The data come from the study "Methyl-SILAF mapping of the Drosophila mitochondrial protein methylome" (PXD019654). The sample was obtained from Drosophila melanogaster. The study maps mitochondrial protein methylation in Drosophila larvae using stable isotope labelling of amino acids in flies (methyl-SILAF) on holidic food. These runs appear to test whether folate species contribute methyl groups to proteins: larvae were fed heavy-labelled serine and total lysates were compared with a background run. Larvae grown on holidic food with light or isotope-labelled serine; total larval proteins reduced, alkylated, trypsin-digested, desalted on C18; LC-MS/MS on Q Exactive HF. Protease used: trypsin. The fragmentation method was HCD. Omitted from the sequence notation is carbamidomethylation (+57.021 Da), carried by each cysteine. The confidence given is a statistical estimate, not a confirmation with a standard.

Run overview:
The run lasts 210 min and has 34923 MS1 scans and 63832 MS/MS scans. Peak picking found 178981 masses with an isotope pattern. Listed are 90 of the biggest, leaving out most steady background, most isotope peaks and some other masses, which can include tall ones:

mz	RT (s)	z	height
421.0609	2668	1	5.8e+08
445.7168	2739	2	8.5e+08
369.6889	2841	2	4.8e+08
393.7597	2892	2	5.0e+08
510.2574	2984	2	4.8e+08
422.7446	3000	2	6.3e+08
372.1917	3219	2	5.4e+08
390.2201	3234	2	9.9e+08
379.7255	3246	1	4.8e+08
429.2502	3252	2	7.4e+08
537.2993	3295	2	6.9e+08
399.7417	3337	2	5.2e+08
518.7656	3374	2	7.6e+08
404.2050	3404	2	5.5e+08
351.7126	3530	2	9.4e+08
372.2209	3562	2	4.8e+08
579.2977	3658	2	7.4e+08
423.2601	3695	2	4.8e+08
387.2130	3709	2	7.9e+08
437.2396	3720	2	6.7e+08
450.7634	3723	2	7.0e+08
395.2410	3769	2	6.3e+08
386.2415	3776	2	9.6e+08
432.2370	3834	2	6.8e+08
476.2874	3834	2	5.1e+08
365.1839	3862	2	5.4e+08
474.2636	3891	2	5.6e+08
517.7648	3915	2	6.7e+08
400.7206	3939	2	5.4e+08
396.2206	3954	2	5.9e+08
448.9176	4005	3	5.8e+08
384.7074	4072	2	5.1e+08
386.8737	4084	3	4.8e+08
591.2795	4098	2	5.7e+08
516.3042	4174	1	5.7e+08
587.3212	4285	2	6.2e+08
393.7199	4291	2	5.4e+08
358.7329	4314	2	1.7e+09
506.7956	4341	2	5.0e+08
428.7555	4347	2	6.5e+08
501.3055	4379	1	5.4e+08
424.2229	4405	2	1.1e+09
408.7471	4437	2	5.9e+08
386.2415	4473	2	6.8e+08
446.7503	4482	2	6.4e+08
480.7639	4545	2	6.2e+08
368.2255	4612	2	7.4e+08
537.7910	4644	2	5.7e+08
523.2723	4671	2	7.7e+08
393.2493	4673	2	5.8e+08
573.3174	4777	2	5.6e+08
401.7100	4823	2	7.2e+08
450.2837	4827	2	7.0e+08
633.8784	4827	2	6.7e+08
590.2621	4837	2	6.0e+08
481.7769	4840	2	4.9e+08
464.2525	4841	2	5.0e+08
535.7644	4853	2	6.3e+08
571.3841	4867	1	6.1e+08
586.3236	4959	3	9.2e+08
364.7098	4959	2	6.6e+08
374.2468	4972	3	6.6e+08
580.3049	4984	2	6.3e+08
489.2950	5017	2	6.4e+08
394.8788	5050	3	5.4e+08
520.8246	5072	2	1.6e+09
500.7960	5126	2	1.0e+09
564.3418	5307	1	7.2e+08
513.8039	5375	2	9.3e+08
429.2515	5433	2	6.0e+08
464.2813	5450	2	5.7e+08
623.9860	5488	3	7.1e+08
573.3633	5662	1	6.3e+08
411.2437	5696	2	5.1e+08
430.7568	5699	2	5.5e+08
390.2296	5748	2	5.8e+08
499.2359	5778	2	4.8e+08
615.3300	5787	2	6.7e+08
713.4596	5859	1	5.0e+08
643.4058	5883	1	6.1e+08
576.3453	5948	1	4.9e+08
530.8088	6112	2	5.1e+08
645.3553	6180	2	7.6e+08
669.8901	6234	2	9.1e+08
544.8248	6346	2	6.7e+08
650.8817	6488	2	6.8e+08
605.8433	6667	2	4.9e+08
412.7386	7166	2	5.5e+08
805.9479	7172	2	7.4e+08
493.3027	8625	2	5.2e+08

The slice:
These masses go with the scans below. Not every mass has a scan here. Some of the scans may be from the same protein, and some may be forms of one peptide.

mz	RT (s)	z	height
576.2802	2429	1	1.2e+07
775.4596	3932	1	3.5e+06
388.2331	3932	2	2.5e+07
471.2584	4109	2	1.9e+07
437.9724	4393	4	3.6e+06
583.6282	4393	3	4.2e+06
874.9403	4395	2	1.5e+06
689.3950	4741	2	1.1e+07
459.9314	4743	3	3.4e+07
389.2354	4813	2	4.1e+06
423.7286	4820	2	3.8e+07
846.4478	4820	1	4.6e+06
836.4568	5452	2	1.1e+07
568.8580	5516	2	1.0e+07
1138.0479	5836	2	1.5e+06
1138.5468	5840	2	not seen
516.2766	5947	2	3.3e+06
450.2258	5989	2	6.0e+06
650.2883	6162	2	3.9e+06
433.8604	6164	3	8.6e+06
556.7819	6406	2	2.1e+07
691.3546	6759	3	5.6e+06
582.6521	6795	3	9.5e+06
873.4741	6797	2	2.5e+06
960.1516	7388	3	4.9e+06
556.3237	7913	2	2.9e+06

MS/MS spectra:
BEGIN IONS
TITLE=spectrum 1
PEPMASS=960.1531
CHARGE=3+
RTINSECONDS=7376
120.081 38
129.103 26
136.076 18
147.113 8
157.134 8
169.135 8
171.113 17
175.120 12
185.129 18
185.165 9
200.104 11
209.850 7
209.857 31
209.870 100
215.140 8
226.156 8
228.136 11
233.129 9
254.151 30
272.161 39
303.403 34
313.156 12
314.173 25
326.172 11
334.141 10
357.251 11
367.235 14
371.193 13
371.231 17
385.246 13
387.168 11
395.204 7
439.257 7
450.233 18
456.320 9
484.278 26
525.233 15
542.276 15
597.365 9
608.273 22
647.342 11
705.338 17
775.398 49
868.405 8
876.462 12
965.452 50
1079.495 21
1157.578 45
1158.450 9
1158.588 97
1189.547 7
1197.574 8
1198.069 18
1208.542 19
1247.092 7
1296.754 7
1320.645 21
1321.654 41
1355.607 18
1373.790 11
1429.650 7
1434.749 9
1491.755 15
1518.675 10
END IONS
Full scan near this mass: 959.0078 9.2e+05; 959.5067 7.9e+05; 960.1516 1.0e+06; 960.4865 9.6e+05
Fragment ions: 175.120 -> y1 | 395.204 -> y3 | 542.276 -> y4 | 705.338 -> y5 | 868.405 -> y6 | 965.452 -> y7 | 1079.495 -> y8 | 1208.542 -> y9 | 1355.607 -> y10 | 1518.675 -> y11 | 1197.574 -> y19^2 | 1247.092 -> y20^2 | 171.113 -> b2 | 272.161 -> b3 | 385.246 -> b4 | 254.151 -> b3-H2O | 367.235 -> b4-H2O | 357.251 -> a4 | 371.231 -> internal GTLV | 120.081 -> imm. F | 136.076 -> imm. Y | 1198.069 -> y19^2 iso1
Possible peptides:
1. IGTLVGIDKYGNKYFENPYYFYGR via the M+1 peak (confidence 99%)
Protein: NADH dehydrogenase [ubiquinone] 1 alpha subcomplex subunit 12 (ND-B17.2, Q9VQD7)

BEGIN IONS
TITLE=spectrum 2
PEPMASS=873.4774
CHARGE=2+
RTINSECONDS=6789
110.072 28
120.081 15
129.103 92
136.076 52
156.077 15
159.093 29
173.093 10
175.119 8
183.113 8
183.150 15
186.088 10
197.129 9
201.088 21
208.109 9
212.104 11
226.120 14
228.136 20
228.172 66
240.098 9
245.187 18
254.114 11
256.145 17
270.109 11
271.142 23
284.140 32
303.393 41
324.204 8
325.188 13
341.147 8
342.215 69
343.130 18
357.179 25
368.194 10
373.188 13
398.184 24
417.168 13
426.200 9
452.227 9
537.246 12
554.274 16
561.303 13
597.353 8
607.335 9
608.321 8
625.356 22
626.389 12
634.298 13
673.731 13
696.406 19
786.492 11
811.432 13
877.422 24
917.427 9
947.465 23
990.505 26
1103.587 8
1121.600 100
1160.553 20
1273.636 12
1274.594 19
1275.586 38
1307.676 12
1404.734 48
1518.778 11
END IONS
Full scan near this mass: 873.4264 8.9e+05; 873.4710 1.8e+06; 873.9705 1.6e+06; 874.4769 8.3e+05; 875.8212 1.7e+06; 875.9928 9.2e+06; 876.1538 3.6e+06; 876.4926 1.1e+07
Fragment ions: 245.187 -> y2 | 696.406 -> y7 | 811.432 -> y8 | 1121.600 -> y11 | 561.303 -> y11^2 | 1307.676 -> y12 | 1404.734 -> y13 | 1518.778 -> y14 | 228.172 -> b2 | 342.215 -> b3 | 1103.587 -> y11-H2O | 324.204 -> b3-H2O | 325.188 -> b3-NH3 | 607.335 -> b5-H2O | 608.321 -> b5-NH3 | 398.184 -> internal NPW | 426.200 -> internal PNVD | 634.298 -> internal PNVDAH | 110.072 -> imm. H | 159.093 -> imm. W
Possible peptides:
1. VKNPWPNVDAHSGVLL (confidence 90%)
Protein: Probable citrate synthase, mitochondrial (Cs1, Q9W401)

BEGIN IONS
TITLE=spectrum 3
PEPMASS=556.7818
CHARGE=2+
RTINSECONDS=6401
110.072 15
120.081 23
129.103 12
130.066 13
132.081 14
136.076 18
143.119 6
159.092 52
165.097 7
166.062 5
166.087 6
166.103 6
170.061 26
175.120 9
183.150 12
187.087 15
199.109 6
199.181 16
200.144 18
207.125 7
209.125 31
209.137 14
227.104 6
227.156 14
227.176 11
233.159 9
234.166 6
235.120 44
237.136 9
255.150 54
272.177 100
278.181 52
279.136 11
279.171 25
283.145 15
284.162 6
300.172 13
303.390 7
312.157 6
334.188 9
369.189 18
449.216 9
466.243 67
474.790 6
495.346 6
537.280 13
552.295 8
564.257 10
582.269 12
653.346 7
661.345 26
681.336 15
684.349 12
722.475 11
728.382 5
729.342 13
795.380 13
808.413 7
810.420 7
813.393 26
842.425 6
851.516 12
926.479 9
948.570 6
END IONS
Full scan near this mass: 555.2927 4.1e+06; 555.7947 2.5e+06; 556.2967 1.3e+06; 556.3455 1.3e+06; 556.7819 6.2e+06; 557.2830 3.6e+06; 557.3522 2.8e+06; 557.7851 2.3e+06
Fragment ions: 369.189 -> y3 | 466.243 -> y4 | 537.280 -> y5 | 684.349 -> y6 | 813.393 -> y7 | 926.479 -> y8 | 300.172 -> b2 | 449.216 -> y4-NH3 | 795.380 -> y7-H2O | 272.177 -> a2 | 334.188 -> internal PHV | 110.072 -> imm. H | 120.081 -> imm. F | 159.092 -> imm. W
Possible peptides:
1. WIEFAPHVN (confidence 99%)
Protein: NADH dehydrogenase [ubiquinone] 1 alpha subcomplex subunit 12 (ND-B17.2, Q9VQD7)

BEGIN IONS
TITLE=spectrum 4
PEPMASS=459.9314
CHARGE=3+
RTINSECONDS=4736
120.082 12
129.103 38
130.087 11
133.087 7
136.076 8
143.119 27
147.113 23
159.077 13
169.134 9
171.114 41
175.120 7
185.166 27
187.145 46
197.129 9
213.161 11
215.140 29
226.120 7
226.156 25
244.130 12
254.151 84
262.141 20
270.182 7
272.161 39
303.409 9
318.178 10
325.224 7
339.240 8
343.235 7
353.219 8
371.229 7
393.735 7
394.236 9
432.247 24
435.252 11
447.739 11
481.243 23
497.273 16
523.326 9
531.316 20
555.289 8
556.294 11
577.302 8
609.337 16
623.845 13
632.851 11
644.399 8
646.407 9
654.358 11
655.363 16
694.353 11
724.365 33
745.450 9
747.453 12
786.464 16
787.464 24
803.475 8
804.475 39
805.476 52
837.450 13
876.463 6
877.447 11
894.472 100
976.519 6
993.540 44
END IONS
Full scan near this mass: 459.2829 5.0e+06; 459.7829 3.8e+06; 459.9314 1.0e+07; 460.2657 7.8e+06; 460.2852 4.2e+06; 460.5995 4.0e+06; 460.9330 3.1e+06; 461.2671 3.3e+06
Fragment ions: 147.113 -> y1 | 318.178 -> y3 | 481.243 -> y4 | 609.337 -> y5 | 724.365 -> y6 | 837.450 -> y7 | 894.472 -> y8 | 447.739 -> y8^2 | 993.540 -> y9 | 497.273 -> y9^2 | 632.851 -> y12^2 | 171.114 -> b2 | 272.161 -> b3 | 129.103 -> y1-H2O | 130.087 -> y1-NH3 | 244.130 -> y2-NH3 | 876.463 -> y8-H2O | 877.447 -> y8-NH3 | 976.519 -> y9-NH3 | 623.845 -> y12-H2O^2 | 254.151 -> b3-H2O | 523.326 -> b6-H2O | 143.119 -> a2 | 159.077 -> internal GT | 185.166 -> internal LV-CO | 187.145 -> internal TL-CO | 197.129 -> internal TL-H2O | 213.161 -> internal LV | 215.140 -> internal TL | 270.182 -> internal LVG | 371.229 -> internal GTLV | 136.076 -> imm. Y
Possible peptides:
1. IGTLVGIDKYGNK (confidence 99%)
Protein: NADH dehydrogenase [ubiquinone] 1 alpha subcomplex subunit 12 (ND-B17.2, Q9VQD7)

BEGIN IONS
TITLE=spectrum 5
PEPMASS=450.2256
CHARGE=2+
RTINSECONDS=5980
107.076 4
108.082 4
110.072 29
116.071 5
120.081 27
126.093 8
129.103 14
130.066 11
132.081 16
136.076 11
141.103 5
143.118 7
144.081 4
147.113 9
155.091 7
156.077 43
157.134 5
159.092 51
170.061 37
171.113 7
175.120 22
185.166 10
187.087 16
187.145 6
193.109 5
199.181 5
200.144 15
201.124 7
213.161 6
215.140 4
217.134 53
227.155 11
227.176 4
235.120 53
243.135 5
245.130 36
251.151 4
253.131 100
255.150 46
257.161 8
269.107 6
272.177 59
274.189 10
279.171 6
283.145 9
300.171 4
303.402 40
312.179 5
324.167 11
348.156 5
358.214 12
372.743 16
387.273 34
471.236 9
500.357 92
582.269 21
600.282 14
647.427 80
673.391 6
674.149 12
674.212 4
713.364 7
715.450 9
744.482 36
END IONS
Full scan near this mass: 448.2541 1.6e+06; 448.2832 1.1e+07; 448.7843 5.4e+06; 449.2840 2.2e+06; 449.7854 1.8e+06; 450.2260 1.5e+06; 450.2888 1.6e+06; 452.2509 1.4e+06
Against scan 3, the neutral mass is about 213.11 Da lighter. Recurring here: scan 3's b2. Moved by the same mass: scan 3's y3 to 156.077 (y1 here), y4 to 253.131 (y2 here), y5 to 324.167 (y3 here), y6 to 471.236 (y4 here), y7 to 600.282 (y5 here).
Fragment ions: 156.077 -> y1 | 253.131 -> y2 | 324.167 -> y3 | 471.236 -> y4 | 600.282 -> y5 | 713.364 -> y6 | 300.171 -> b2 | 235.120 -> y2-H2O | 582.269 -> y5-H2O | 272.177 -> a2 | 348.156 -> internal EFA | 110.072 -> imm. H | 120.081 -> imm. F | 159.092 -> imm. W
Possible peptides:
1. WIEFAPH (confidence 99%)
Protein: NADH dehydrogenase [ubiquinone] 1 alpha subcomplex subunit 12 (ND-B17.2, Q9VQD7)

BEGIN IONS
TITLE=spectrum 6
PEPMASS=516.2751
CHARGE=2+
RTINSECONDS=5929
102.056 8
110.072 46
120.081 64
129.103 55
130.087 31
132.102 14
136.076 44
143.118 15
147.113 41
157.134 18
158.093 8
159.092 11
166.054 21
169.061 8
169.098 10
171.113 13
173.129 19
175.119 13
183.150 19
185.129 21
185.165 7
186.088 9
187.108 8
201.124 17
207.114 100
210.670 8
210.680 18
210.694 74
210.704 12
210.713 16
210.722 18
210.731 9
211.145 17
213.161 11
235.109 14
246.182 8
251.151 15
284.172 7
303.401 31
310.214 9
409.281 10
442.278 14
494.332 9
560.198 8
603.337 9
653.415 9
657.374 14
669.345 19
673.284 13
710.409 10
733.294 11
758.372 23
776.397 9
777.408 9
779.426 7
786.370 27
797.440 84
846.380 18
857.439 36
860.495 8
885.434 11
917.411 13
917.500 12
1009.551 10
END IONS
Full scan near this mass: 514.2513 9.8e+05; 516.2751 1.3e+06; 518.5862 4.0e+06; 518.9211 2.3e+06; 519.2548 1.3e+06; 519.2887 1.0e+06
Fragment ions: 147.113 -> y1 | 246.182 -> y2 | 710.409 -> y6 | 797.440 -> y7 | 235.109 -> b2 | 560.198 -> b5 | 673.284 -> b6 | 786.370 -> b7 | 885.434 -> b8 | 129.103 -> y1-H2O | 130.087 -> y1-NH3 | 779.426 -> y7-H2O | 207.114 -> a2 | 758.372 -> a7 | 857.439 -> a8 | 120.081 -> imm. F
Possible peptides:
1. SFSTDLLVK, carrying a sodium ion in place of a proton (+21.982 Da) at an undetermined site (confidence 90%)
Protein: Probable citrate synthase, mitochondrial (Cs1, Q9W401)

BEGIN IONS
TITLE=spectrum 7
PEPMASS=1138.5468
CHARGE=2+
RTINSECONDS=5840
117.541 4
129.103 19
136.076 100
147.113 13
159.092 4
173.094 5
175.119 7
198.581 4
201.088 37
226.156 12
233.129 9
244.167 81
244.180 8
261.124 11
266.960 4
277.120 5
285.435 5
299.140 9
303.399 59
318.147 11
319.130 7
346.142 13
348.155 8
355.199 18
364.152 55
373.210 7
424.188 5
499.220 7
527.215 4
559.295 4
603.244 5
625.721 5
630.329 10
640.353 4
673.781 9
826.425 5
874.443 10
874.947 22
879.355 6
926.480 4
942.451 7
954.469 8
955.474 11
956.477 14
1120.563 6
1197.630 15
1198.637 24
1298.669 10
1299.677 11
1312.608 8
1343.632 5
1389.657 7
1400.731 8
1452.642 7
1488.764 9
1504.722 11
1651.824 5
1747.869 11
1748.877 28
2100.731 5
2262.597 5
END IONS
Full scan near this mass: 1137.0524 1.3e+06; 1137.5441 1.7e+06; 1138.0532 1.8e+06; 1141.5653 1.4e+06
Fragment ions: 147.113 -> y1 | 244.167 -> y2 | 373.210 -> y3 | 559.295 -> y4 | 630.329 -> y5 | 1197.630 -> y10 | 1298.669 -> y11 | 955.474 -> y16^2 | 201.088 -> b2 | 364.152 -> b3 | 527.215 -> b4 | 129.103 -> y1-H2O | 226.156 -> y2-H2O | 355.199 -> y3-H2O | 346.142 -> b3-H2O | 173.094 -> a2 | 499.220 -> a4 | 233.129 -> internal YP-CO | 261.124 -> internal YP | 348.155 -> internal PYS | 424.188 -> internal YYP | 136.076 -> imm. Y | 159.092 -> imm. W | 1198.637 -> y10 iso1 | 1299.677 -> y11 iso1
Possible peptides:
1. EAYYPYSTTPNKVEAWEPK via the M+3 peak (confidence 95%)
Protein: NADH dehydrogenase [ubiquinone] 1 alpha subcomplex subunit 12 (ND-B17.2, Q9VQD7)

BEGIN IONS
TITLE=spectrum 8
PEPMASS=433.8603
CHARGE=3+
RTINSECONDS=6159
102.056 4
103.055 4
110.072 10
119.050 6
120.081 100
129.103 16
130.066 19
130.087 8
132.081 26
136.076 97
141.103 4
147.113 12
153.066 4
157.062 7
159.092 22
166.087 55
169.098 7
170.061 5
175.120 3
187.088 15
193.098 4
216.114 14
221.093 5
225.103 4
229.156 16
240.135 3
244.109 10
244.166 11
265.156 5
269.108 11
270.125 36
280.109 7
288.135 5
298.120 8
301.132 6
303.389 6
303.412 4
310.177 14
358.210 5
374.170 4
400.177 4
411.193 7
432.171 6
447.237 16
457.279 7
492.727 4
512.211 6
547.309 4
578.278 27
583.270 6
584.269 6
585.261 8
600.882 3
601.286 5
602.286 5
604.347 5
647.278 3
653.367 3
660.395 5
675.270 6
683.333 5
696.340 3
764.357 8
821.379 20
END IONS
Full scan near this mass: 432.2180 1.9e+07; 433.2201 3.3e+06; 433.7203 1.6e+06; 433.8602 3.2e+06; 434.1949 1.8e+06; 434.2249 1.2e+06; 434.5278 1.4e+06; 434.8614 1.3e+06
Fragment ions: 147.113 -> y1 | 310.177 -> y2 | 447.237 -> y3 | 578.278 -> y4 | 764.357 -> y5 | 821.379 -> y6 | 411.193 -> y6^2 | 492.727 -> y7^2 | 129.103 -> y1-H2O | 130.087 -> y1-NH3 | 374.170 -> y5-NH3^2 | 298.120 -> b2-H2O | 102.056 -> a1 | 288.135 -> a2 | 432.171 -> internal MHY | 512.211 -> internal GWMH | 110.072 -> imm. H | 136.076 -> imm. Y | 159.092 -> imm. W
Possible peptides:
1. EWYGWMHYK (confidence 99%)
Protein: NADH dehydrogenase [ubiquinone] 1 alpha subcomplex subunit 12 (ND-B17.2, Q9VQD7)

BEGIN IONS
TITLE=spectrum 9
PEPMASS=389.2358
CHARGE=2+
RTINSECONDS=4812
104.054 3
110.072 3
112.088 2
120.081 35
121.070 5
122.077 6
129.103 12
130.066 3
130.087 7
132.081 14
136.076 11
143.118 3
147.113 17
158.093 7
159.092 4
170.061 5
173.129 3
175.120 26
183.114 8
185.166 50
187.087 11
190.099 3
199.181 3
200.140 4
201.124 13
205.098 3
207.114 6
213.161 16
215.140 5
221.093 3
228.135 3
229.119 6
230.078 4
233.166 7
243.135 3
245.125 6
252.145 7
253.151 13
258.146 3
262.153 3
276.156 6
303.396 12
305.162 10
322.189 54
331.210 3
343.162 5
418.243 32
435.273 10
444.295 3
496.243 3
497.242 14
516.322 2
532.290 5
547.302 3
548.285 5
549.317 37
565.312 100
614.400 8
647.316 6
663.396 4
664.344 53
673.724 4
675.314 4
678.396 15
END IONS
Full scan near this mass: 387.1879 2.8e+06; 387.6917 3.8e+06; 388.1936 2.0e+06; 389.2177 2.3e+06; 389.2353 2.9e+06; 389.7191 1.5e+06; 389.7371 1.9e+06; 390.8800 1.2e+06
Fragment ions: 175.120 -> y1 | 262.153 -> y2 | 418.243 -> y4 | 565.312 -> y5 | 678.396 -> y6 | 213.161 -> b2 | 516.322 -> b5 | 158.093 -> y1-NH3 | 245.125 -> y2-NH3 | 547.302 -> y5-H2O | 548.285 -> y5-NH3 | 185.166 -> a2 | 205.098 -> internal FG | 112.088 -> imm. R-NH3 | 120.081 -> imm. F
Possible peptides:
1. VLFGVSR (confidence 98%)
Protein: Probable citrate synthase, mitochondrial (Cs1, Q9W401)

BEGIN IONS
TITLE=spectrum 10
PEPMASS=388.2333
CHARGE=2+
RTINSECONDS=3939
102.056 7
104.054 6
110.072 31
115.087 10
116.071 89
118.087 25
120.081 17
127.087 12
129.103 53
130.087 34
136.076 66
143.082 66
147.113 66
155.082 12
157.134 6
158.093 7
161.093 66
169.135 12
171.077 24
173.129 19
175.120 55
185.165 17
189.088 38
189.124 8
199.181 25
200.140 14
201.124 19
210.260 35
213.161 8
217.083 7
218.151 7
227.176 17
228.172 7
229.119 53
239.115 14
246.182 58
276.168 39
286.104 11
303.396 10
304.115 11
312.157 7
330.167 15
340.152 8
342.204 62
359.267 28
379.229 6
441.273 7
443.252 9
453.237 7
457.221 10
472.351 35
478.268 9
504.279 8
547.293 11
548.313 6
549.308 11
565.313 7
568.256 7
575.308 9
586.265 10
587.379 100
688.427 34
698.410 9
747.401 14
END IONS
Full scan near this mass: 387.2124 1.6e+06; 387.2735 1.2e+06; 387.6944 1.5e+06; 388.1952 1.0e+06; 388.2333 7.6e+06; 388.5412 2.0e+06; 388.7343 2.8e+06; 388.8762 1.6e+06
Compared with scan 6, this peptide measures about 256.08 Da lighter. Shared peaks include that scan's y1 and y2. Shifted by that mass: scan 6's b5 to 304.115 (b3 here).
Fragment ions: 147.113 -> y1 | 246.182 -> y2 | 359.267 -> y3 | 472.351 -> y4 | 587.379 -> y5 | 688.427 -> y6 | 189.088 -> b2 | 304.115 -> b3 | 129.103 -> y1-H2O | 130.087 -> y1-NH3 | 228.172 -> y2-H2O | 171.077 -> b2-H2O | 286.104 -> b3-H2O | 161.093 -> a2 | 379.229 -> p-H2O^2 | 312.157 -> internal TDL-H2O | 330.167 -> internal TDL | 342.204 -> internal DLL | 441.273 -> internal DLLV | 443.252 -> internal TDLL
Possible peptides:
1. STDLLVK (confidence 99%)
Protein: Probable citrate synthase, mitochondrial (Cs1, Q9W401)

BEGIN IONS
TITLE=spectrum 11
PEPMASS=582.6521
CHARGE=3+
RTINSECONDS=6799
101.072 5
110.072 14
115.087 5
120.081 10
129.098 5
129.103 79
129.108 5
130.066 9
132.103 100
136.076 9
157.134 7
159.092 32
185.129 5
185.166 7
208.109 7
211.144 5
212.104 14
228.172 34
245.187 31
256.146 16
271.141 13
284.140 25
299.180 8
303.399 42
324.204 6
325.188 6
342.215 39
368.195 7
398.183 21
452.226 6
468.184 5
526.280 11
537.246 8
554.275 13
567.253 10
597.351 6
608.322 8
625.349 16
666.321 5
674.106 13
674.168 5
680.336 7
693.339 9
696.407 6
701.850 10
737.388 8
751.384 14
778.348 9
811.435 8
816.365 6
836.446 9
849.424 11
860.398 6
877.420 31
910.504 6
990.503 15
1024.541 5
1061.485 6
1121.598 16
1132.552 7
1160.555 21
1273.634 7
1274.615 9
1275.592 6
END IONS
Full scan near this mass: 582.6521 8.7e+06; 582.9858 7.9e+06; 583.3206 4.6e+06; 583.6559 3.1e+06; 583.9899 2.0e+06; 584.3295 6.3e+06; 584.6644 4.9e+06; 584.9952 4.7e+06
Same neutral mass as scan 2, at another charge and at about the same time. Recurring here: scan 2's b2, b3, y2, y7, y8 and y11.
Fragment ions: 132.103 -> y1 | 245.187 -> y2 | 696.407 -> y7 | 811.435 -> y8 | 910.504 -> y9 | 1024.541 -> y10 | 1121.598 -> y11 | 228.172 -> b2 | 342.215 -> b3 | 625.349 -> b5 | 836.446 -> b7 | 701.850 -> b13^2 | 751.384 -> b14^2 | 211.144 -> b2-NH3 | 324.204 -> b3-H2O | 325.188 -> b3-NH3 | 608.322 -> b5-NH3 | 693.339 -> b13-NH3^2 | 597.351 -> a5 | 212.104 -> internal NP | 256.146 -> internal PW-CO | 284.140 -> internal PW | 398.183 -> internal NPW | 526.280 -> internal KNPW | 110.072 -> imm. H | 159.092 -> imm. W
Possible peptides:
1. VKNPWPNVDAHSGVLL (confidence 99%)
Protein: Probable citrate synthase, mitochondrial (Cs1, Q9W401)

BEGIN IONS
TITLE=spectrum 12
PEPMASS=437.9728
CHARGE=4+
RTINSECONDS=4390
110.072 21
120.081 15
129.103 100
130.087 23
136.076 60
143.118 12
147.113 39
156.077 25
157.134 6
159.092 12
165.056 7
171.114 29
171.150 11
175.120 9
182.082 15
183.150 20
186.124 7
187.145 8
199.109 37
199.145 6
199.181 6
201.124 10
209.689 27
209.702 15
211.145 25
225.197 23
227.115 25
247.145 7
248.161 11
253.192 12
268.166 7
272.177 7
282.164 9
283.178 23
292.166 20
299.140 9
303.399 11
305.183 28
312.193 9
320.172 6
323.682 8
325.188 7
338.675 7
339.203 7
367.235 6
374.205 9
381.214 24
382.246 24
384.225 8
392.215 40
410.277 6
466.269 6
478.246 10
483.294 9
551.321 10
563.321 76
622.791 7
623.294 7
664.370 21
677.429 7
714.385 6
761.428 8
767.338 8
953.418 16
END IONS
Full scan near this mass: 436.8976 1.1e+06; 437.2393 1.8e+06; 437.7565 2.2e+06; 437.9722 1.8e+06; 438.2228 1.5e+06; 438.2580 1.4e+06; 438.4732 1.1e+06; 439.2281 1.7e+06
Fragment ions: 147.113 -> y1 | 248.161 -> y2 | 305.183 -> y3 | 392.215 -> y4 | 292.166 -> b2 | 478.246 -> b3 | 622.791 -> b10^2 | 129.103 -> y1-H2O | 130.087 -> y1-NH3 | 374.205 -> y4-H2O | 110.072 -> imm. H | 136.076 -> imm. Y | 159.092 -> imm. W | 623.294 -> b10^2 iso1
Possible peptides:
1. YKWIADHSENLSGTK (confidence 99%)
Protein: NADH dehydrogenase [ubiquinone] 1 alpha subcomplex subunit 12 (ND-B17.2, Q9VQD7)

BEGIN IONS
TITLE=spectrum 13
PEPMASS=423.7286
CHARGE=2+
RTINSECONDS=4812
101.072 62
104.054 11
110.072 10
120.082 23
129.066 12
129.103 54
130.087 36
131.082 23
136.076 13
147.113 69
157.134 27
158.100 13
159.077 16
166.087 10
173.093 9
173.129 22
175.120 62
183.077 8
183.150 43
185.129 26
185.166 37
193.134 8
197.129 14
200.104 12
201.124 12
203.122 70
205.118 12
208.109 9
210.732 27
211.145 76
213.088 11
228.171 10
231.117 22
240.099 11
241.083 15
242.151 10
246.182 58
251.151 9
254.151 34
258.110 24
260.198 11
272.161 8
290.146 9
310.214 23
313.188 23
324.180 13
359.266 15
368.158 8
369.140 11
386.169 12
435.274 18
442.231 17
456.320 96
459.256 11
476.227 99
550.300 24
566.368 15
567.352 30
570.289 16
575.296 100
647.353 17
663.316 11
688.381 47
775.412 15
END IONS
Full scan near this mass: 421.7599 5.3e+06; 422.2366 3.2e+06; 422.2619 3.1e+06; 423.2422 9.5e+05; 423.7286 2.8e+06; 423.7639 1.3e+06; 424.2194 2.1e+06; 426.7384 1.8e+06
Fragment ions: 175.120 -> y1 | 290.146 -> y2 | 476.227 -> y3 | 575.296 -> y4 | 688.381 -> y5 | 775.412 -> y6 | 159.077 -> b2 | 272.161 -> b3 | 254.151 -> b3-H2O | 131.082 -> a2
Possible peptides:
1. ASLVWDR (confidence 99%)
Protein: Probable citrate synthase, mitochondrial (Cs1, Q9W401)

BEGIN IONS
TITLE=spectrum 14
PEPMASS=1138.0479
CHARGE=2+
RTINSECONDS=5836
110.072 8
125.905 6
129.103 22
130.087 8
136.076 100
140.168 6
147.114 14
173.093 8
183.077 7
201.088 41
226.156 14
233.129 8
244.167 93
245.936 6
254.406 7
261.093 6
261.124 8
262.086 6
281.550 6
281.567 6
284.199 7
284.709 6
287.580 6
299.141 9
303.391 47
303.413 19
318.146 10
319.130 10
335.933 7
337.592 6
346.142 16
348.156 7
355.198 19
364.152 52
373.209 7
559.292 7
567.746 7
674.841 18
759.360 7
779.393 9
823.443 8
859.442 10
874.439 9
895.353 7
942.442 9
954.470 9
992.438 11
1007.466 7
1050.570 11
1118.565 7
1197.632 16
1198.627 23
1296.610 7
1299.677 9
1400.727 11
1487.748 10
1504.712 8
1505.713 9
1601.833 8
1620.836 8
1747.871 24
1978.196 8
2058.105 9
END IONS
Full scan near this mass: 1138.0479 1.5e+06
Fragment ions: 147.114 -> y1 | 244.167 -> y2 | 373.209 -> y3 | 559.292 -> y4 | 759.360 -> y6 | 1198.627 -> y10 | 1299.677 -> y11 | 1400.727 -> y12 | 1487.748 -> y13 | 1747.871 -> y15 | 874.439 -> y15^2 | 201.088 -> b2 | 364.152 -> b3 | 129.103 -> y1-H2O | 130.087 -> y1-NH3 | 226.156 -> y2-H2O | 355.198 -> y3-H2O | 183.077 -> b2-H2O | 346.142 -> b3-H2O | 942.442 -> b16-H2O^2 | 1007.466 -> b17-NH3^2 | 173.093 -> a2 | 233.129 -> internal YP-CO | 261.124 -> internal YP | 348.156 -> internal PYS | 136.076 -> imm. Y
Possible peptides:
1. EAYYPYSTTPN(deam)KVEAWEPK via the M+1 peak (confidence 90%)
Protein: NADH dehydrogenase [ubiquinone] 1 alpha subcomplex subunit 12 (ND-B17.2, Q9VQD7)

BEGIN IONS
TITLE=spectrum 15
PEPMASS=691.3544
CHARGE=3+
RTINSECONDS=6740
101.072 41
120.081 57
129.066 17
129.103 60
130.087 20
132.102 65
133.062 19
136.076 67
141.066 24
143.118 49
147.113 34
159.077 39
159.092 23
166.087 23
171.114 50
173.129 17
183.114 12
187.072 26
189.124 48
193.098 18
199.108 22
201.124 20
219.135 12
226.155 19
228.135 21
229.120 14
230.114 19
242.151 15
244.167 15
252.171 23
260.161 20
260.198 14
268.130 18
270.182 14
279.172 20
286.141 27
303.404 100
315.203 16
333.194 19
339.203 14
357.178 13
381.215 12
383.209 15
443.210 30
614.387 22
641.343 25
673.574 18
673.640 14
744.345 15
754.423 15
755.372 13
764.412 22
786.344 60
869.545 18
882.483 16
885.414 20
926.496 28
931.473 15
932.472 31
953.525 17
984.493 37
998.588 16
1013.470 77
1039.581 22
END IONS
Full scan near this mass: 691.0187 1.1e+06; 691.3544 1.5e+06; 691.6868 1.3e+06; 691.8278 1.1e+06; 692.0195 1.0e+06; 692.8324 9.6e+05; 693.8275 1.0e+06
Fragment ions: -
Possible peptides: unknown

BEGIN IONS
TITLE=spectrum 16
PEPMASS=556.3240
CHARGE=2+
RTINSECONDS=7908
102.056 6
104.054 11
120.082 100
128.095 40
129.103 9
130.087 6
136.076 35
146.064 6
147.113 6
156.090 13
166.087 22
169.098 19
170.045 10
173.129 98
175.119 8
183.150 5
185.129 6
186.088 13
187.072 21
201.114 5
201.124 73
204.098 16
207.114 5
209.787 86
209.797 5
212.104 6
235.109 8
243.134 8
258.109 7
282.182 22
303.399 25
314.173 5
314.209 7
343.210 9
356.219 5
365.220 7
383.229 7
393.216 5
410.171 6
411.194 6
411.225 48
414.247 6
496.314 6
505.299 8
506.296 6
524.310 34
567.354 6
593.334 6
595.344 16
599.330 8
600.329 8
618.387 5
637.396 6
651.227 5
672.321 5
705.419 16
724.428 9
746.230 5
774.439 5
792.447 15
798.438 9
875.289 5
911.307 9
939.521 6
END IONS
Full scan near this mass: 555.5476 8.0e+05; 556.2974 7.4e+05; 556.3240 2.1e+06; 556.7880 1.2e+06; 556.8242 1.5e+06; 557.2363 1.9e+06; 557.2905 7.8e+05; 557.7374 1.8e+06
Fragment ions: -
Possible peptides: not identified

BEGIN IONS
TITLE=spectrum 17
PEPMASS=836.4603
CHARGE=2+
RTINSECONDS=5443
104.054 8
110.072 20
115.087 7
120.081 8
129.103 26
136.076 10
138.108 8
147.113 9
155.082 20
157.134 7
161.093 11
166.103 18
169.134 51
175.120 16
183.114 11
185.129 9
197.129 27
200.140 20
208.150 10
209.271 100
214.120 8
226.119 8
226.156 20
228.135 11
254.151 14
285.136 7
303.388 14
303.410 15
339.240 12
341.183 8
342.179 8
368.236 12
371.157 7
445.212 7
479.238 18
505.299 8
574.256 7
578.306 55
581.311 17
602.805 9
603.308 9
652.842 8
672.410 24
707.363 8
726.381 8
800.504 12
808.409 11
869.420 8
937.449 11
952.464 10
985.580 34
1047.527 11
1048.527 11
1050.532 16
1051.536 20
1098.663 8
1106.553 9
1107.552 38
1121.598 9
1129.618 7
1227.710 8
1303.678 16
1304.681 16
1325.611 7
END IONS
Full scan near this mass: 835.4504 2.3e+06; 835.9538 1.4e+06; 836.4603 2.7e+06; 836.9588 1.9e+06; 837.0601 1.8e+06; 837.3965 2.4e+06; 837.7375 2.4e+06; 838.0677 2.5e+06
Fragment ions: 175.120 -> y1 | 672.410 -> y6 | 800.504 -> y7 | 985.580 -> y9 | 1098.663 -> y10 | 1227.710 -> y11 | 185.129 -> b2 | 445.212 -> b4 | 574.256 -> b5 | 157.134 -> a2 | 104.054 -> imm. M
Possible peptides:
1. ALMEEIGQKPVTLSR (confidence 90%)
Protein: L-gulonate 3-dehydrogenase (Had1, Q9VXI1)

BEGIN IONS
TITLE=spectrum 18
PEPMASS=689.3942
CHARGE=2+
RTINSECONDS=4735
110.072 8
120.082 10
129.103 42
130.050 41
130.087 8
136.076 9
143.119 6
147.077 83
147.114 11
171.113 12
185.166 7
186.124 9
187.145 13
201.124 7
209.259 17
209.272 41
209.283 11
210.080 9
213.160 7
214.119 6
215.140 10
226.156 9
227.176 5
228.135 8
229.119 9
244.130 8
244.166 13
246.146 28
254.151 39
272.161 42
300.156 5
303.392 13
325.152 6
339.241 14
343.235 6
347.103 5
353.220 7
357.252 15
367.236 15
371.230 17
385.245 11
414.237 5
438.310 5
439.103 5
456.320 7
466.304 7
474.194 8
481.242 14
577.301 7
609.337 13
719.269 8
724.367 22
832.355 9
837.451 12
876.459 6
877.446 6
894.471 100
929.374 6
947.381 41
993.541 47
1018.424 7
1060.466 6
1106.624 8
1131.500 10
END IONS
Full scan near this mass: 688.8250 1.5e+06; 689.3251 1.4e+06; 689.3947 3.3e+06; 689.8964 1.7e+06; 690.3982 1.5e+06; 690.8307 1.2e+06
The same neutral mass as scan 4, at another charge and at about the same time. Recurring here: that scan's b3, y1, y4, y5, y6, y7, y8 and y9.
Fragment ions: 147.114 -> y1 | 481.242 -> y4 | 609.337 -> y5 | 724.367 -> y6 | 837.451 -> y7 | 894.471 -> y8 | 993.541 -> y9 | 1106.624 -> y10 | 171.113 -> b2 | 272.161 -> b3 | 385.245 -> b4 | 129.103 -> y1-H2O | 130.087 -> y1-NH3 | 244.130 -> y2-NH3 | 876.459 -> y8-H2O | 877.446 -> y8-NH3 | 254.151 -> b3-H2O | 367.236 -> b4-H2O | 466.304 -> b5-H2O | 143.119 -> a2 | 244.166 -> a3 | 357.252 -> a4 | 185.166 -> internal LV-CO | 187.145 -> internal TL-CO | 201.124 -> internal ID-CO | 213.160 -> internal LV | 215.140 -> internal TL | 229.119 -> internal ID | 371.230 -> internal GTLV | 414.237 -> internal GIDK | 136.076 -> imm. Y
Possible peptides:
1. IGTLVGIDKYGNK (confidence 99%)
Protein: NADH dehydrogenase [ubiquinone] 1 alpha subcomplex subunit 12 (ND-B17.2, Q9VQD7)

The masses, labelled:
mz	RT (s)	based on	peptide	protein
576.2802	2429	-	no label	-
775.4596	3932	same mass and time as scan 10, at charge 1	STDLLVK	Cs1
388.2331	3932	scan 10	STDLLVK	Cs1
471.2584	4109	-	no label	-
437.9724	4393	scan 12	YKWIADHSENLSGTK	ND-B17.2
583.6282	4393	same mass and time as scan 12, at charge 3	YKWIADHSENLSGTK	ND-B17.2
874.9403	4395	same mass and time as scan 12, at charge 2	YKWIADHSENLSGTK	ND-B17.2
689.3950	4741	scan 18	IGTLVGIDKYGNK	ND-B17.2
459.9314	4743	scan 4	IGTLVGIDKYGNK	ND-B17.2
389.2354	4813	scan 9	VLFGVSR	Cs1
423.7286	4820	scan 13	ASLVWDR	Cs1
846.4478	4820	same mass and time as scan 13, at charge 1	ASLVWDR	Cs1
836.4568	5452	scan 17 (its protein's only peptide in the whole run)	ALMEEIGQKPVTLSR	Had1 (rests on one peptide)
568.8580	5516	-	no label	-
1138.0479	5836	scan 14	EAYYPYSTTPN(deam)KVEAWEPK via the M+1 peak	ND-B17.2
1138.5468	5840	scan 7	EAYYPYSTTPNKVEAWEPK via the M+3 peak	ND-B17.2
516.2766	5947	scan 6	SFSTDLLVK with a sodium ion in place of a proton (+21.982 Da); the site is not settled	Cs1
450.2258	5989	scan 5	WIEFAPH	ND-B17.2
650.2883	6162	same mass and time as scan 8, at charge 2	EWYGWMHYK	ND-B17.2
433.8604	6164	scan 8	EWYGWMHYK	ND-B17.2
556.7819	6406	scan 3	WIEFAPHVN	ND-B17.2
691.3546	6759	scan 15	no label	-
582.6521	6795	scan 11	VKNPWPNVDAHSGVLL	Cs1
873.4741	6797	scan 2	VKNPWPNVDAHSGVLL	Cs1
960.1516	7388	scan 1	IGTLVGIDKYGNKYFENPYYFYGR via the M+1 peak	ND-B17.2
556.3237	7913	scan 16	no label	-

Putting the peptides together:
- Scans 1, 3, 4, 5, 7, 8, 12, 14 and 18: 7 peptides of NADH dehydrogenase [ubiquinone] 1 alpha subcomplex subunit 12 (ND-B17.2, Q9VQD7). These scans cover residues 38-61, 64-72, 83-91 and 105-138 of its 142 residues.
- Scans 2, 6, 9, 10, 11 and 13: 5 peptides of Probable citrate synthase, mitochondrial (Cs1, Q9W401). These scans cover residues 395-410, 423-429, 435-441 and 452-460 of its 464 residues.